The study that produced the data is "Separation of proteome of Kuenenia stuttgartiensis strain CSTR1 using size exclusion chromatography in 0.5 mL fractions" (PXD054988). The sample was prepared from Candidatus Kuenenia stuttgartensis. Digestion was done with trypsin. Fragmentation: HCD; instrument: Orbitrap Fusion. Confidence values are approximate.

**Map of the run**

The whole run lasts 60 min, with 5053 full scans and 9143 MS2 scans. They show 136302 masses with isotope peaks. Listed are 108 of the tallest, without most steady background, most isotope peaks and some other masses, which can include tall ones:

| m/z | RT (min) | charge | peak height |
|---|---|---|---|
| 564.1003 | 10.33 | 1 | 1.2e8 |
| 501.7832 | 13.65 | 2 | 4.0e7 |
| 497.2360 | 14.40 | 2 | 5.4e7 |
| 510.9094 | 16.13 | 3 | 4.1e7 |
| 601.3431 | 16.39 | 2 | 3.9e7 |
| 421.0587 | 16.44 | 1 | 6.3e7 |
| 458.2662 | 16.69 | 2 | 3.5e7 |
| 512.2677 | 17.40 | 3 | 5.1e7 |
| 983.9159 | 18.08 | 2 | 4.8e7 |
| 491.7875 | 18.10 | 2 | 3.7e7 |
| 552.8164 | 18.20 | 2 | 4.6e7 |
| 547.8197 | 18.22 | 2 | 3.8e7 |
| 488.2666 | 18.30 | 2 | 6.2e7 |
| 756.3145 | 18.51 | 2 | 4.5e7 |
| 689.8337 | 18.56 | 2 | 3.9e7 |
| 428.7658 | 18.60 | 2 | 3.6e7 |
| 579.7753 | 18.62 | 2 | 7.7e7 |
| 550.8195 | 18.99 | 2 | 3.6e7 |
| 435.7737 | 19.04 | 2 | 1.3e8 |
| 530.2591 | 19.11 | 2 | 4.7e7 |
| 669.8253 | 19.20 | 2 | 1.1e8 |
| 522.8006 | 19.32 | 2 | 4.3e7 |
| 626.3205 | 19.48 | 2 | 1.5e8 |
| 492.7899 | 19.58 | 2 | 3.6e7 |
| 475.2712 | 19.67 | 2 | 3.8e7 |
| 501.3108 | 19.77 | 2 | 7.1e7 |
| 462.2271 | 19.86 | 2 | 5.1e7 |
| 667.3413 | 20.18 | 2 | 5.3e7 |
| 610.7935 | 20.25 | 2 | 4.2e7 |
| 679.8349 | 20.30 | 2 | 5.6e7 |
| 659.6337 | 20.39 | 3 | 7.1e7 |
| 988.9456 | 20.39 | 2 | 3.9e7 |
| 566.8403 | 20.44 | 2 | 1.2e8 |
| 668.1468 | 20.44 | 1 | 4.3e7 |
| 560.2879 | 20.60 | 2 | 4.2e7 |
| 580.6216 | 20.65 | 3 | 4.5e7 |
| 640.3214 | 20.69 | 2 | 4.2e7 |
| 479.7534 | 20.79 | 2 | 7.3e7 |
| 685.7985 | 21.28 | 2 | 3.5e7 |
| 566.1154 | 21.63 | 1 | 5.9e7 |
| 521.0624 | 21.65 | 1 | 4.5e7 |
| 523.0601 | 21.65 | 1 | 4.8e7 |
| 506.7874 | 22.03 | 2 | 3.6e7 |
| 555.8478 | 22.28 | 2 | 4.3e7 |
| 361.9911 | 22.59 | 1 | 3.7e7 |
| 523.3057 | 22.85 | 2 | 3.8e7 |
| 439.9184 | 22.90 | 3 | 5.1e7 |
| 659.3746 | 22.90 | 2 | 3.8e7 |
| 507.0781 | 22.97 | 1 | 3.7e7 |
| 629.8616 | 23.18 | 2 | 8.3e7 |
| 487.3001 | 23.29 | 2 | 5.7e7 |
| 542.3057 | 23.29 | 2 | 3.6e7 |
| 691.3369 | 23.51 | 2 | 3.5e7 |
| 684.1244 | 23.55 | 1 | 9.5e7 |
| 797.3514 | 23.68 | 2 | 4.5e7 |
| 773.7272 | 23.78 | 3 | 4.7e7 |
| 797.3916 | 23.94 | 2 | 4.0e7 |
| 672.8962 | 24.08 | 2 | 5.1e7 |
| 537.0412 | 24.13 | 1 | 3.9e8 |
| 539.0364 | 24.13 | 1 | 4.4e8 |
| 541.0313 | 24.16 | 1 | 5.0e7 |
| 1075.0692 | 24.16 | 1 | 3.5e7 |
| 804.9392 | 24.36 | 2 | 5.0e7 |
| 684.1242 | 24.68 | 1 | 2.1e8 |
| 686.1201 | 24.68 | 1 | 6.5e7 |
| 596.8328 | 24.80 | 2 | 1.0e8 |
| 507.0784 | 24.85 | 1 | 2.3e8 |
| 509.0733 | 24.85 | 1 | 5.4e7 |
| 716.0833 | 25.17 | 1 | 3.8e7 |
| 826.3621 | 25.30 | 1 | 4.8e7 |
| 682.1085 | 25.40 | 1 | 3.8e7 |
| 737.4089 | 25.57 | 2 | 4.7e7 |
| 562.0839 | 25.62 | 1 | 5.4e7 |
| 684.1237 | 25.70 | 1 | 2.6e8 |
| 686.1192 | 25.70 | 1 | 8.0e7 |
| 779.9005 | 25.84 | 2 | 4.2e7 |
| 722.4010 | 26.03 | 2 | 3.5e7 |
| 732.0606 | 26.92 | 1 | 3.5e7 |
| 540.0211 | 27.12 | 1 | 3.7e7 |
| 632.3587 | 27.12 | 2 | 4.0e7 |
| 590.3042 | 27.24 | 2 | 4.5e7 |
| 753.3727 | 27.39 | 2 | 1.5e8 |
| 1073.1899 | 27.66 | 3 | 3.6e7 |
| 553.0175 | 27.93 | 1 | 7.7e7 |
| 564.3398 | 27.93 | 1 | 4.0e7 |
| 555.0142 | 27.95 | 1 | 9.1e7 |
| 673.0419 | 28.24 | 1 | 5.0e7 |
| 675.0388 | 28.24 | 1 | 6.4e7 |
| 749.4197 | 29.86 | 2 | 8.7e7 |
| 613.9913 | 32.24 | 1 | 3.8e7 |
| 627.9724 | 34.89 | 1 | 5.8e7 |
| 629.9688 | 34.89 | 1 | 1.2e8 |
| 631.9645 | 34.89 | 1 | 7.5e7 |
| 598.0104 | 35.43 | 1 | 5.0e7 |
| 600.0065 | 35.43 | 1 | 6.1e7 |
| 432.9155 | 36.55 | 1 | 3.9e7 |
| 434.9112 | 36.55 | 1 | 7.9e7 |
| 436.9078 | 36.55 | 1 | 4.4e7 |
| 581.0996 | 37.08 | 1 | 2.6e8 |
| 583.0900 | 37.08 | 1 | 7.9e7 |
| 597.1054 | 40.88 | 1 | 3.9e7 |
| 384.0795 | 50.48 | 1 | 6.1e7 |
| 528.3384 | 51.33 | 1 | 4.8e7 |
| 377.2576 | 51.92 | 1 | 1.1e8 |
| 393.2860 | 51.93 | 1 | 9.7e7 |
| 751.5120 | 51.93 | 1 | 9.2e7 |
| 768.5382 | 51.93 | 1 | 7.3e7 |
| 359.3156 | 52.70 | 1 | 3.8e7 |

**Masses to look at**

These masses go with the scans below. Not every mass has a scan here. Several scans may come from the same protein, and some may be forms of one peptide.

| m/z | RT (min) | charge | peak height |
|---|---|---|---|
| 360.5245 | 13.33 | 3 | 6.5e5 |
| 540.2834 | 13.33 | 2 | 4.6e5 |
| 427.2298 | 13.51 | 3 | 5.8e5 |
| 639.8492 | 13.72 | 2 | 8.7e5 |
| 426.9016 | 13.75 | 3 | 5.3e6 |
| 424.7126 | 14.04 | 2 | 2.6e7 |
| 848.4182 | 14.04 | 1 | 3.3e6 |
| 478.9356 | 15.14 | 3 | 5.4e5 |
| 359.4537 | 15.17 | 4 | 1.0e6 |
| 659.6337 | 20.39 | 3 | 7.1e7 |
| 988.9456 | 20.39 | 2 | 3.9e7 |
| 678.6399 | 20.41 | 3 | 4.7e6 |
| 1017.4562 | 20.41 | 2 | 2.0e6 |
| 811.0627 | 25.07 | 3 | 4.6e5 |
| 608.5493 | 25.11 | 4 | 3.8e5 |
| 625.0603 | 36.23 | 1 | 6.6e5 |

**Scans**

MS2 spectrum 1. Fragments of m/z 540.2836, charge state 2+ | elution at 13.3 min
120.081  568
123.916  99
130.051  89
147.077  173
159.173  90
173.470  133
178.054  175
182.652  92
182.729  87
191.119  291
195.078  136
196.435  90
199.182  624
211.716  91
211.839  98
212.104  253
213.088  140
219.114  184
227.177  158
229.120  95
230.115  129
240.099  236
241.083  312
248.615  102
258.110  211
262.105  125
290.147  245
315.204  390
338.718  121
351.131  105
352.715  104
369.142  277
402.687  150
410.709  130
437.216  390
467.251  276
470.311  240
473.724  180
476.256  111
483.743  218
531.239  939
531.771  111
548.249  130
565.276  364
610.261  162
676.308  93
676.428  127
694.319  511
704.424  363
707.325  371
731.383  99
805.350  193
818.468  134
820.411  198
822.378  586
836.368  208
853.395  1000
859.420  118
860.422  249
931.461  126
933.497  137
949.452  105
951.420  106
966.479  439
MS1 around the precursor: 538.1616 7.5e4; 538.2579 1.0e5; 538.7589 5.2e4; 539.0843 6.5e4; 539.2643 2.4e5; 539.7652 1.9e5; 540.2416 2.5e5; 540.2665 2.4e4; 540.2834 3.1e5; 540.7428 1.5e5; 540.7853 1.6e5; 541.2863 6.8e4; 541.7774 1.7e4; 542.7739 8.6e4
Peptide: ILSRPHNDQ
Certainty: 99%
Protein: Serine hydroxymethyltransferase (glyA, A0A2C9CE24, Kuenenia stuttgartiensis)
Ions assigned:
y1-NH3	130.05
y1	147.08
a2	199.18
b2	227.18
y2	262.11
b6^2	352.72
b8^2	467.25
b4	470.31
y8^2	483.74
prec-NH3^2	531.77
y5	610.26
a6	676.43
b6	704.42
b7	818.47
y7-NH3	836.37
y7	853.40
b8	933.50
y8-NH3	949.45
y8	966.48

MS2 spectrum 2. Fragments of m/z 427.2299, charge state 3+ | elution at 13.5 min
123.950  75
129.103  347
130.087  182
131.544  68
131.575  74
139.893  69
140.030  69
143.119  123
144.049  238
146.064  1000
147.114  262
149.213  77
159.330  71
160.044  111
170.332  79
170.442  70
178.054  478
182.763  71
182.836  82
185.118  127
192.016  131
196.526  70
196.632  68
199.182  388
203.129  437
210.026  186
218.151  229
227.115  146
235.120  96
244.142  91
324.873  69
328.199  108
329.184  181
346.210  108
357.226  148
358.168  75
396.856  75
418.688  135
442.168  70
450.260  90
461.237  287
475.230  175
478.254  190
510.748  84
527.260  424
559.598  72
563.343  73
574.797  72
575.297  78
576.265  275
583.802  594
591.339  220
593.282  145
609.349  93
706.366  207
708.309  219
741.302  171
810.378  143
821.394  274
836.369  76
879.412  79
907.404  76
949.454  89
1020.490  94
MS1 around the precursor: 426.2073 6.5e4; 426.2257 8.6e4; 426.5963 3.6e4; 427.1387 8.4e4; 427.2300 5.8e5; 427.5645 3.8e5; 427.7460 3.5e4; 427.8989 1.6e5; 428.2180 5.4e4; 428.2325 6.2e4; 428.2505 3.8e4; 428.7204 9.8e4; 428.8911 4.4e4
Peptide: ILSRPHN[Deamidated]DQAK
Certainty: 99%
Protein: Serine hydroxymethyltransferase (glyA, A0A2C9CE24, Kuenenia stuttgartiensis)
Ions assigned:
y1-H2O	129.10
y1-NH3	130.09
y1	147.11
a2	199.18
y2	218.15
y3-H2O	328.20
y3-NH3	329.18
y3	346.21
internal-LSR	357.23
y4	461.24
y8-NH3^2	475.23
internal-SRPH	478.25
y9^2	527.26
y10-H2O^2	574.80
y10-H2O^2 M+1	575.30
y5	576.27
y10^2	583.80
y7	810.38
y8-NH3	949.45

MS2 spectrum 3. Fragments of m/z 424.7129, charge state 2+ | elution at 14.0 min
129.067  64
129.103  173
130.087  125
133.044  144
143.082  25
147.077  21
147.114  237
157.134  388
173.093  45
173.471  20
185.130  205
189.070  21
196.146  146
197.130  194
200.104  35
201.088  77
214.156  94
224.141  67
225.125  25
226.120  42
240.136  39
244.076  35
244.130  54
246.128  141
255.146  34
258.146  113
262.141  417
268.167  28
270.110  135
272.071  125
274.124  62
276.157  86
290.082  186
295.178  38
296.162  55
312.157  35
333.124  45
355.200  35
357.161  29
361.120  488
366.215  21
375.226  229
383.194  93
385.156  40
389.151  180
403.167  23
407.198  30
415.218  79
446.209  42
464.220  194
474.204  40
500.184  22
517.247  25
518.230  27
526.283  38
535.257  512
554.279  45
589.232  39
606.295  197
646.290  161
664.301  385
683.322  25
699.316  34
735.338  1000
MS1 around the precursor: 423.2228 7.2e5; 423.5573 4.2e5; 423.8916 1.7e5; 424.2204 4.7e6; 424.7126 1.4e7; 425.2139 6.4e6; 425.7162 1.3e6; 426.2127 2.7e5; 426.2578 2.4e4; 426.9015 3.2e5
Peptide: IAEC[Carbamidomethyl]IDK
Certainty: 99%
Protein: Serine hydroxymethyltransferase (glyA, A0A2C9CE24, Kuenenia stuttgartiensis)
Ions assigned:
y1-H2O	129.10
y1-NH3	130.09
Imm-C(cam)	133.04
y1	147.11
a2	157.13
internal-AE-CO	173.09
b2	185.13
internal-AE	201.09
y2-H2O	244.13
internal-C[Carbamidomethyl]I-CO	246.13
y2	262.14
internal-EC[Carbamidomethyl]-H2O	272.07
internal-C[Carbamidomethyl]I	274.12
internal-EC[Carbamidomethyl]	290.08
b3-H2O	296.16
internal-AEC[Carbamidomethyl]	361.12
y3	375.23
internal-EC[Carbamidomethyl]I-H2O	385.16
internal-C[Carbamidomethyl]ID	389.15
internal-EC[Carbamidomethyl]I	403.17
a4	446.21
b4	474.20
y4-H2O	517.25
y4-NH3	518.23
y4	535.26
y5-H2O	646.29
y5	664.30
y6	735.34

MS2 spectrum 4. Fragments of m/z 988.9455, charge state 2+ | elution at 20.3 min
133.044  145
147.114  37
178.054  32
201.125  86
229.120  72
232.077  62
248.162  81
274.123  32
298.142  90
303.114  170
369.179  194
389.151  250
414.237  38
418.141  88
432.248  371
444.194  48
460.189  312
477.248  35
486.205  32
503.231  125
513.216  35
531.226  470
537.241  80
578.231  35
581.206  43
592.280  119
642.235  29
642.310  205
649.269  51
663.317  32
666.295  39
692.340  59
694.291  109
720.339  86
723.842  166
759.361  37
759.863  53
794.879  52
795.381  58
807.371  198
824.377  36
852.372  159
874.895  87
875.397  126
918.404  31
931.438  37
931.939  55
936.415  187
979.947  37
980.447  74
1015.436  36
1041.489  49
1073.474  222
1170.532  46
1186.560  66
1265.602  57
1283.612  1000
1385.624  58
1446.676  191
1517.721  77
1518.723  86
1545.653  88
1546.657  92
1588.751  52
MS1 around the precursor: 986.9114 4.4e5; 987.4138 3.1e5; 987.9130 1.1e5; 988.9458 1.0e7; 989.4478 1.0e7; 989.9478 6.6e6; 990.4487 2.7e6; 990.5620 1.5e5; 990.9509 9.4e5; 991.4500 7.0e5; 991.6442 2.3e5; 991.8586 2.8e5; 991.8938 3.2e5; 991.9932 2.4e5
Peptide: DLC[Carbamidomethyl]AAYPLHESGAC[Carbamidomethyl]PSTK
Certainty: 99%
Protein: Serine hydroxymethyltransferase (glyA, A0A2C9CE24, Kuenenia stuttgartiensis)
Ions assigned:
Imm-C(cam)	133.04
y1	147.11
a2	201.13
b2	229.12
internal-C[Carbamidomethyl]A	232.08
y2	248.16
internal-LC[Carbamidomethyl]	274.12
internal-C[Carbamidomethyl]AA	303.11
b3	389.15
y4-H2O	414.24
y4	432.25
b4	460.19
internal-PLHE	477.25
a5	503.23
b5-H2O	513.22
b5	531.23
y10^2	537.24
y5	592.28
y12^2	642.31
y6	663.32
a6	666.30
b6	694.29
y7	720.34
y13^2	723.84
y14^2	759.36
y14^2 M+1	759.86
y15^2	794.88
y15^2 M+1	795.38
y8	807.37
y16^2	874.90
y16^2 M+1	875.40
y9-H2O	918.40
y17^2	931.44
y17^2 M+1	931.94
y9	936.42
prec-H2O^2	979.95
prec-NH3^2	980.45
b9	1041.49
y10	1073.47
b10	1170.53
y11	1186.56
y12-H2O	1265.60
y12	1283.61
b13	1385.62
y13	1446.68
y14	1517.72
y14 M+1	1518.72
b14	1545.65
b14 M+1	1546.66
y15	1588.75

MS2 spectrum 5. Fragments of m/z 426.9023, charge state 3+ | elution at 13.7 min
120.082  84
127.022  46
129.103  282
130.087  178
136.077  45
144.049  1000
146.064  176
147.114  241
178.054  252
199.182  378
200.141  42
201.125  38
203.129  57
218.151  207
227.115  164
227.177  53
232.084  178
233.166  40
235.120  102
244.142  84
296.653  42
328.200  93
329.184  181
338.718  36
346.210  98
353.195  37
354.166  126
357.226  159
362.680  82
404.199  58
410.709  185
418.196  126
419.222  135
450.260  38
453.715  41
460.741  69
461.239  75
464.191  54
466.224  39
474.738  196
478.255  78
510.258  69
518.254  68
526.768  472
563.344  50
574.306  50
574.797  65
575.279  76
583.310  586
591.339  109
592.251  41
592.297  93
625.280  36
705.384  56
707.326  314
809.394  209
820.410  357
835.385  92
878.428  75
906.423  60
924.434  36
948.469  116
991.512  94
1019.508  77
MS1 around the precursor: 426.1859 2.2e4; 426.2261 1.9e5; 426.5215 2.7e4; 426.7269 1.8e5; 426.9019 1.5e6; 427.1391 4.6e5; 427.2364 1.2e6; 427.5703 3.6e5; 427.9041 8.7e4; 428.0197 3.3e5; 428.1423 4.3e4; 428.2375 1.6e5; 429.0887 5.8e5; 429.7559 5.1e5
Compared with scan 2, the neutral mass is about 0.98 Da lighter. Shared peaks include that scan's y1, y2, y3 and y4. Shifted by that mass, divided by the ion's charge: that scan's y5 to 575.28, y7 to 809.39, y9^2 to 526.77, y10^2 to 583.31.
Peptide: ILSRPHNDQAK
Certainty: 99%
Protein: Serine hydroxymethyltransferase (glyA, A0A2C9CE24, Kuenenia stuttgartiensis)
Ions assigned:
y1-H2O	129.10
y1-NH3	130.09
y1	147.11
a2	199.18
y2-H2O	200.14
y2-NH3	201.13
y2	218.15
b2	227.18
y3-H2O	328.20
y3-NH3	329.18
y3	346.21
internal-LSR	357.23
y4	461.24
internal-PHND	464.19
y8-NH3^2	474.74
internal-SRPH	478.26
y9-NH3^2	518.25
y9^2	526.77
y10-H2O^2	574.31
y10-NH3^2	574.80
y5	575.28
y10^2	583.31
internal-PHNDQ	592.25
y7	809.39
y8-NH3	948.47

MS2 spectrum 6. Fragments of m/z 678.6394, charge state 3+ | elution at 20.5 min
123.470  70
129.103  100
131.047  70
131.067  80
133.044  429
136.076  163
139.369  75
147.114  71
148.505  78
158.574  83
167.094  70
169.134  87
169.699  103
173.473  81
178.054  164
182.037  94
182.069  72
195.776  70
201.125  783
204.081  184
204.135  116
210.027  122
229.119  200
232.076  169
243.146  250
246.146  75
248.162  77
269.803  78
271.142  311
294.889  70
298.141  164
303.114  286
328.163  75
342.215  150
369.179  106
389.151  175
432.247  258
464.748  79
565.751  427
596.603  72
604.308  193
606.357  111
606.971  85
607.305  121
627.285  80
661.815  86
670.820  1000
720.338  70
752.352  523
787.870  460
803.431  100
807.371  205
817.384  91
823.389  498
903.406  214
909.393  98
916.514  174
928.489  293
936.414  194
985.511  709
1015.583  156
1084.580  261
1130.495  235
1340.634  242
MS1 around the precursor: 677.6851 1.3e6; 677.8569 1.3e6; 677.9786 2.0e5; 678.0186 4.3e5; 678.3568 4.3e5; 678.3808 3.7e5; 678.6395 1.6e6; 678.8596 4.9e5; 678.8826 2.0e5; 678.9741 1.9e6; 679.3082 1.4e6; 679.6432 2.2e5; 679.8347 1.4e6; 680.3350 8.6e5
Against scan 4, this peptide measures about 57.02 Da heavier. Shared peaks include scan 4's b2, b3, y1, y2, y4, y7, y8 and y9. Moved by the same mass, divided by the ion's charge: that scan's y10 to 1130.50, y10^2 to 565.75, y12 to 1340.63, y12^2 to 670.82, y13^2 to 752.35.
Peptide: DLC[Carbamidomethyl]AAYPLH[Carbamidomethyl]ESGAC[Carbamidomethyl]PSTK
Certainty: 75%
Protein: Serine hydroxymethyltransferase (glyA, A0A2C9CE24, Kuenenia stuttgartiensis), if the peptide is right
Ions assigned:
y1-H2O	129.10
Imm-C(cam)	133.04
Imm-Y	136.08
y1	147.11
a2	201.13
internal-C[Carbamidomethyl]A-CO	204.08
b2	229.12
internal-C[Carbamidomethyl]A	232.08
y2	248.16
internal-C[Carbamidomethyl]AA	303.11
b3	389.15
y4	432.25
y10^2	565.75
y12-H2O^2	661.82
y12^2	670.82
y7	720.34
y13^2	752.35
y14^2	787.87
y8	807.37
y15^2	823.39
y16^2	903.41
y9	936.41
y10	1130.50
y12	1340.63

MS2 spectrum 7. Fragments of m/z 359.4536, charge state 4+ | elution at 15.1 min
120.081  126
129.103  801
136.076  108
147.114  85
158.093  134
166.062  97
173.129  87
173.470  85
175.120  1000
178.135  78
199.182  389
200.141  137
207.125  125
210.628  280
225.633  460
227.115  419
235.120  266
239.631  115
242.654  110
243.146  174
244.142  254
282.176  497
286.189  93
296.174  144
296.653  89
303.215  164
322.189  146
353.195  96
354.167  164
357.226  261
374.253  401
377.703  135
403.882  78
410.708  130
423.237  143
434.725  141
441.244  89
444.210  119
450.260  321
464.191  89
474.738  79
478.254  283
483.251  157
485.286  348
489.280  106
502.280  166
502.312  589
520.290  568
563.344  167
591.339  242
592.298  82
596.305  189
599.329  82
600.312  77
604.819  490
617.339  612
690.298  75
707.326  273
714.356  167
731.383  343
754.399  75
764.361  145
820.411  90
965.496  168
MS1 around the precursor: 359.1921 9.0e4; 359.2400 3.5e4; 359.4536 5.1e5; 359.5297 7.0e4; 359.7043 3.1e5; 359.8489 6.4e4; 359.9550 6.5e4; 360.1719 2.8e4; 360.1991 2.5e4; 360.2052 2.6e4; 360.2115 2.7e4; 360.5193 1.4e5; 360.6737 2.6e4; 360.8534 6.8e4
Compared with scan 5, this peptide measures about 156.10 Da heavier. Moved by the same mass: scan 5's y1 to 303.22 (y2 here), y2 to 374.25 (y3 here), y3 to 502.31 (y4 here), y4 to 617.34 (y5 here), y5 to 731.38 (y6 here).
Peptide: ILSRPHNDQAKR
Certainty: 99%
Protein: Serine hydroxymethyltransferase (glyA, A0A2C9CE24, Kuenenia stuttgartiensis)
Ions assigned:
y1-NH3	158.09
y1	175.12
a2	199.18
internal-AK	200.14
internal-PH-CO	207.13
internal-PH	235.12
y4-NH3^2	243.15
internal-SR	244.14
y2-NH3	286.19
y2	303.22
y3-NH3	357.23
y3	374.25
y7^2	434.73
y11^3	441.24
internal-PHND	464.19
y8-NH3^2	474.74
internal-SRPH	478.25
y8^2	483.25
y4-NH3	485.29
y4	502.31
y10-NH3^2	596.31
y5-H2O	599.33
y5-NH3	600.31
y10^2	604.82
y5	617.34
y6-NH3	714.36
y6	731.38
y8	965.50

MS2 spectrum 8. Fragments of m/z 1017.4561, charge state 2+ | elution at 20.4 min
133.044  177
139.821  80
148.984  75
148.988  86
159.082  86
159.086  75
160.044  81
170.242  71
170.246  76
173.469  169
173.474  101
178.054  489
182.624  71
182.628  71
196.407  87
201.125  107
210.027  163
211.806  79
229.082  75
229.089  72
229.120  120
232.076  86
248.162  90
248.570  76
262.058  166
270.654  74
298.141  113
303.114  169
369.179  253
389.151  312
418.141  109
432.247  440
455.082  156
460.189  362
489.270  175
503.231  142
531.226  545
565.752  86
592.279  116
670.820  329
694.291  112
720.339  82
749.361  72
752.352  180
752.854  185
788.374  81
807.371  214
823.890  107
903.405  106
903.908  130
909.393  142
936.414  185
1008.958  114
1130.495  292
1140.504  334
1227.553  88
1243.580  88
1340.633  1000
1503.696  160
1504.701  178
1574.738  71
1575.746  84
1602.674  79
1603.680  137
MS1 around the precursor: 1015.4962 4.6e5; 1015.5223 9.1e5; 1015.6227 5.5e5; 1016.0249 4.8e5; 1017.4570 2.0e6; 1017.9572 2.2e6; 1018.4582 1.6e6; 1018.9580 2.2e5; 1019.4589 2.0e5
Compared with scan 4, the neutral mass is about 57.02 Da heavier. The peaks in common include that scan's b5, b6, y2, y4, y5, y7, y8 and y9. Shifted by that mass, divided by the ion's charge: scan 4's b10 to 1227.55, b14 to 1602.67, y10 to 1130.50, y10^2 to 565.75, y11 to 1243.58.
Peptide: DLC[Carbamidomethyl]AAYPLH[Carbamidomethyl]ESGAC[Carbamidomethyl]PSTK
Certainty: 75%
Protein: Serine hydroxymethyltransferase (glyA, A0A2C9CE24, Kuenenia stuttgartiensis), if the peptide is right
Ions assigned:
Imm-C(cam)	133.04
a2	201.13
b2	229.12
internal-C[Carbamidomethyl]A	232.08
y2	248.16
internal-C[Carbamidomethyl]AA	303.11
b3	389.15
y4	432.25
b4	460.19
a5	503.23
b5	531.23
y10^2	565.75
y5	592.28
y12^2	670.82
b6	694.29
y7	720.34
y13^2	752.35
y13^2 M+1	752.85
y8	807.37
y16^2	903.41
y16^2 M+1	903.91
y9	936.41
prec-NH3^2	1008.96
y10	1130.50
b10	1227.55
y11	1243.58
y12	1340.63
y13	1503.70
y13 M+1	1504.70
y14	1574.74
y14 M+1	1575.75
b14	1602.67
b14 M+1	1603.68

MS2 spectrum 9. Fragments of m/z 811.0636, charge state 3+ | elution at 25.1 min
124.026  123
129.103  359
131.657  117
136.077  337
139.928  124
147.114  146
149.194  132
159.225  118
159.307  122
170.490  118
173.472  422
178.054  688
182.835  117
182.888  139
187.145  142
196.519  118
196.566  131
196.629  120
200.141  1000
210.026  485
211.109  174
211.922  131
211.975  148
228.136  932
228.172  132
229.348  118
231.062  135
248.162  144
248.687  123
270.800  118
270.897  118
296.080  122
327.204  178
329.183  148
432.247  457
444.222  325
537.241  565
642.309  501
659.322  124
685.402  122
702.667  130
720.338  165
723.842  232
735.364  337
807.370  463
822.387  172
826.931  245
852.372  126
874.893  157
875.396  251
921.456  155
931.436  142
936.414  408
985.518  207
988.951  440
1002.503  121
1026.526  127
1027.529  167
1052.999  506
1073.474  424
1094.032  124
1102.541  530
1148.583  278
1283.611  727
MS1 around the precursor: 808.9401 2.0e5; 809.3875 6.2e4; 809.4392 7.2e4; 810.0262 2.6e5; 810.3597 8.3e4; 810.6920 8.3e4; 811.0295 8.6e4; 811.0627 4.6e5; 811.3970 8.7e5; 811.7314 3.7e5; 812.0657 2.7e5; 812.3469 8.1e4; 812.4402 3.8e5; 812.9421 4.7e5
Compared with scan 4, this peptide measures about 454.29 Da heavier. Shared peaks include that scan's y9, y10, y10^2, y12, y12^2, y13^2, y16^2 and y17^2. Moved by the same mass: scan 4's b5 to 985.52 (b9 here), b6 to 1148.58 (b10 here).
Peptide: NIVKDLC[Carbamidomethyl]AAYPLHESGAC[Carbamidomethyl]PSTK
Certainty: 99%
Protein: Serine hydroxymethyltransferase (glyA, A0A2C9CE24, Kuenenia stuttgartiensis)
Ions assigned:
y1-H2O	129.10
Imm-Y	136.08
y1	147.11
a2	200.14
b2-NH3	211.11
b2	228.14
internal-VK	228.17
y2	248.16
b3	327.20
y4	432.25
y10^2	537.24
y12^2	642.31
y7	720.34
y13^2	723.84
y8	807.37
y16^2	874.89
y16^2 M+1	875.40
y17^2	931.44
y9	936.41
b9	985.52
y18^2	988.95
y19^2	1053.00
y10	1073.47
y20^2	1102.54
b10	1148.58
y12	1283.61

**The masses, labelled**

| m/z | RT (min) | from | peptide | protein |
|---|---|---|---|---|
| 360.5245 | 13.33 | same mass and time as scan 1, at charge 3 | ILSRPHNDQ | glyA |
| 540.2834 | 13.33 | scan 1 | ILSRPHNDQ | glyA |
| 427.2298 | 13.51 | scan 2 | ILSRPHN[Deamidated]DQAK | glyA |
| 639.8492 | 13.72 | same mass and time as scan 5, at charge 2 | ILSRPHNDQAK | glyA |
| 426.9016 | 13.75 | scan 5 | ILSRPHNDQAK | glyA |
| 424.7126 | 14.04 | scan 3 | IAEC[Carbamidomethyl]IDK | glyA |
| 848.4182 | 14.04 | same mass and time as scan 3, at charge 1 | IAEC[Carbamidomethyl]IDK | glyA |
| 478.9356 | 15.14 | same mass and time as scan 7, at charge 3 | ILSRPHNDQAKR | glyA |
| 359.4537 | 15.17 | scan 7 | ILSRPHNDQAKR | glyA |
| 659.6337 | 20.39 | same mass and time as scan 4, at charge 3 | DLC[Carbamidomethyl]AAYPLHESGAC[Carbamidomethyl]PSTK | glyA |
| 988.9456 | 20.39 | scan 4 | DLC[Carbamidomethyl]AAYPLHESGAC[Carbamidomethyl]PSTK | glyA |
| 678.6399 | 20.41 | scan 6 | DLC[Carbamidomethyl]AAYPLH[Carbamidomethyl]ESGAC[Carbamidomethyl]PSTK (uncertain) | glyA, if the peptide is right |
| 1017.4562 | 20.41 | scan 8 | DLC[Carbamidomethyl]AAYPLH[Carbamidomethyl]ESGAC[Carbamidomethyl]PSTK (uncertain) | glyA, if the peptide is right |
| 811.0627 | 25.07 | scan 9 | NIVKDLC[Carbamidomethyl]AAYPLHESGAC[Carbamidomethyl]PSTK | glyA |
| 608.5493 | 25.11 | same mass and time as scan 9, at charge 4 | NIVKDLC[Carbamidomethyl]AAYPLHESGAC[Carbamidomethyl]PSTK | glyA |
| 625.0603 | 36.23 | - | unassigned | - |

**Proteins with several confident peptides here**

- Scans 1, 2, 3, 4, 5, 7 and 9: 6 peptides of Serine hydroxymethyltransferase (glyA, A0A2C9CE24, Kuenenia stuttgartiensis). These scans cover residues 376-394 and 398-419 of its 419 residues. Scans 6 and 8 may belong here too.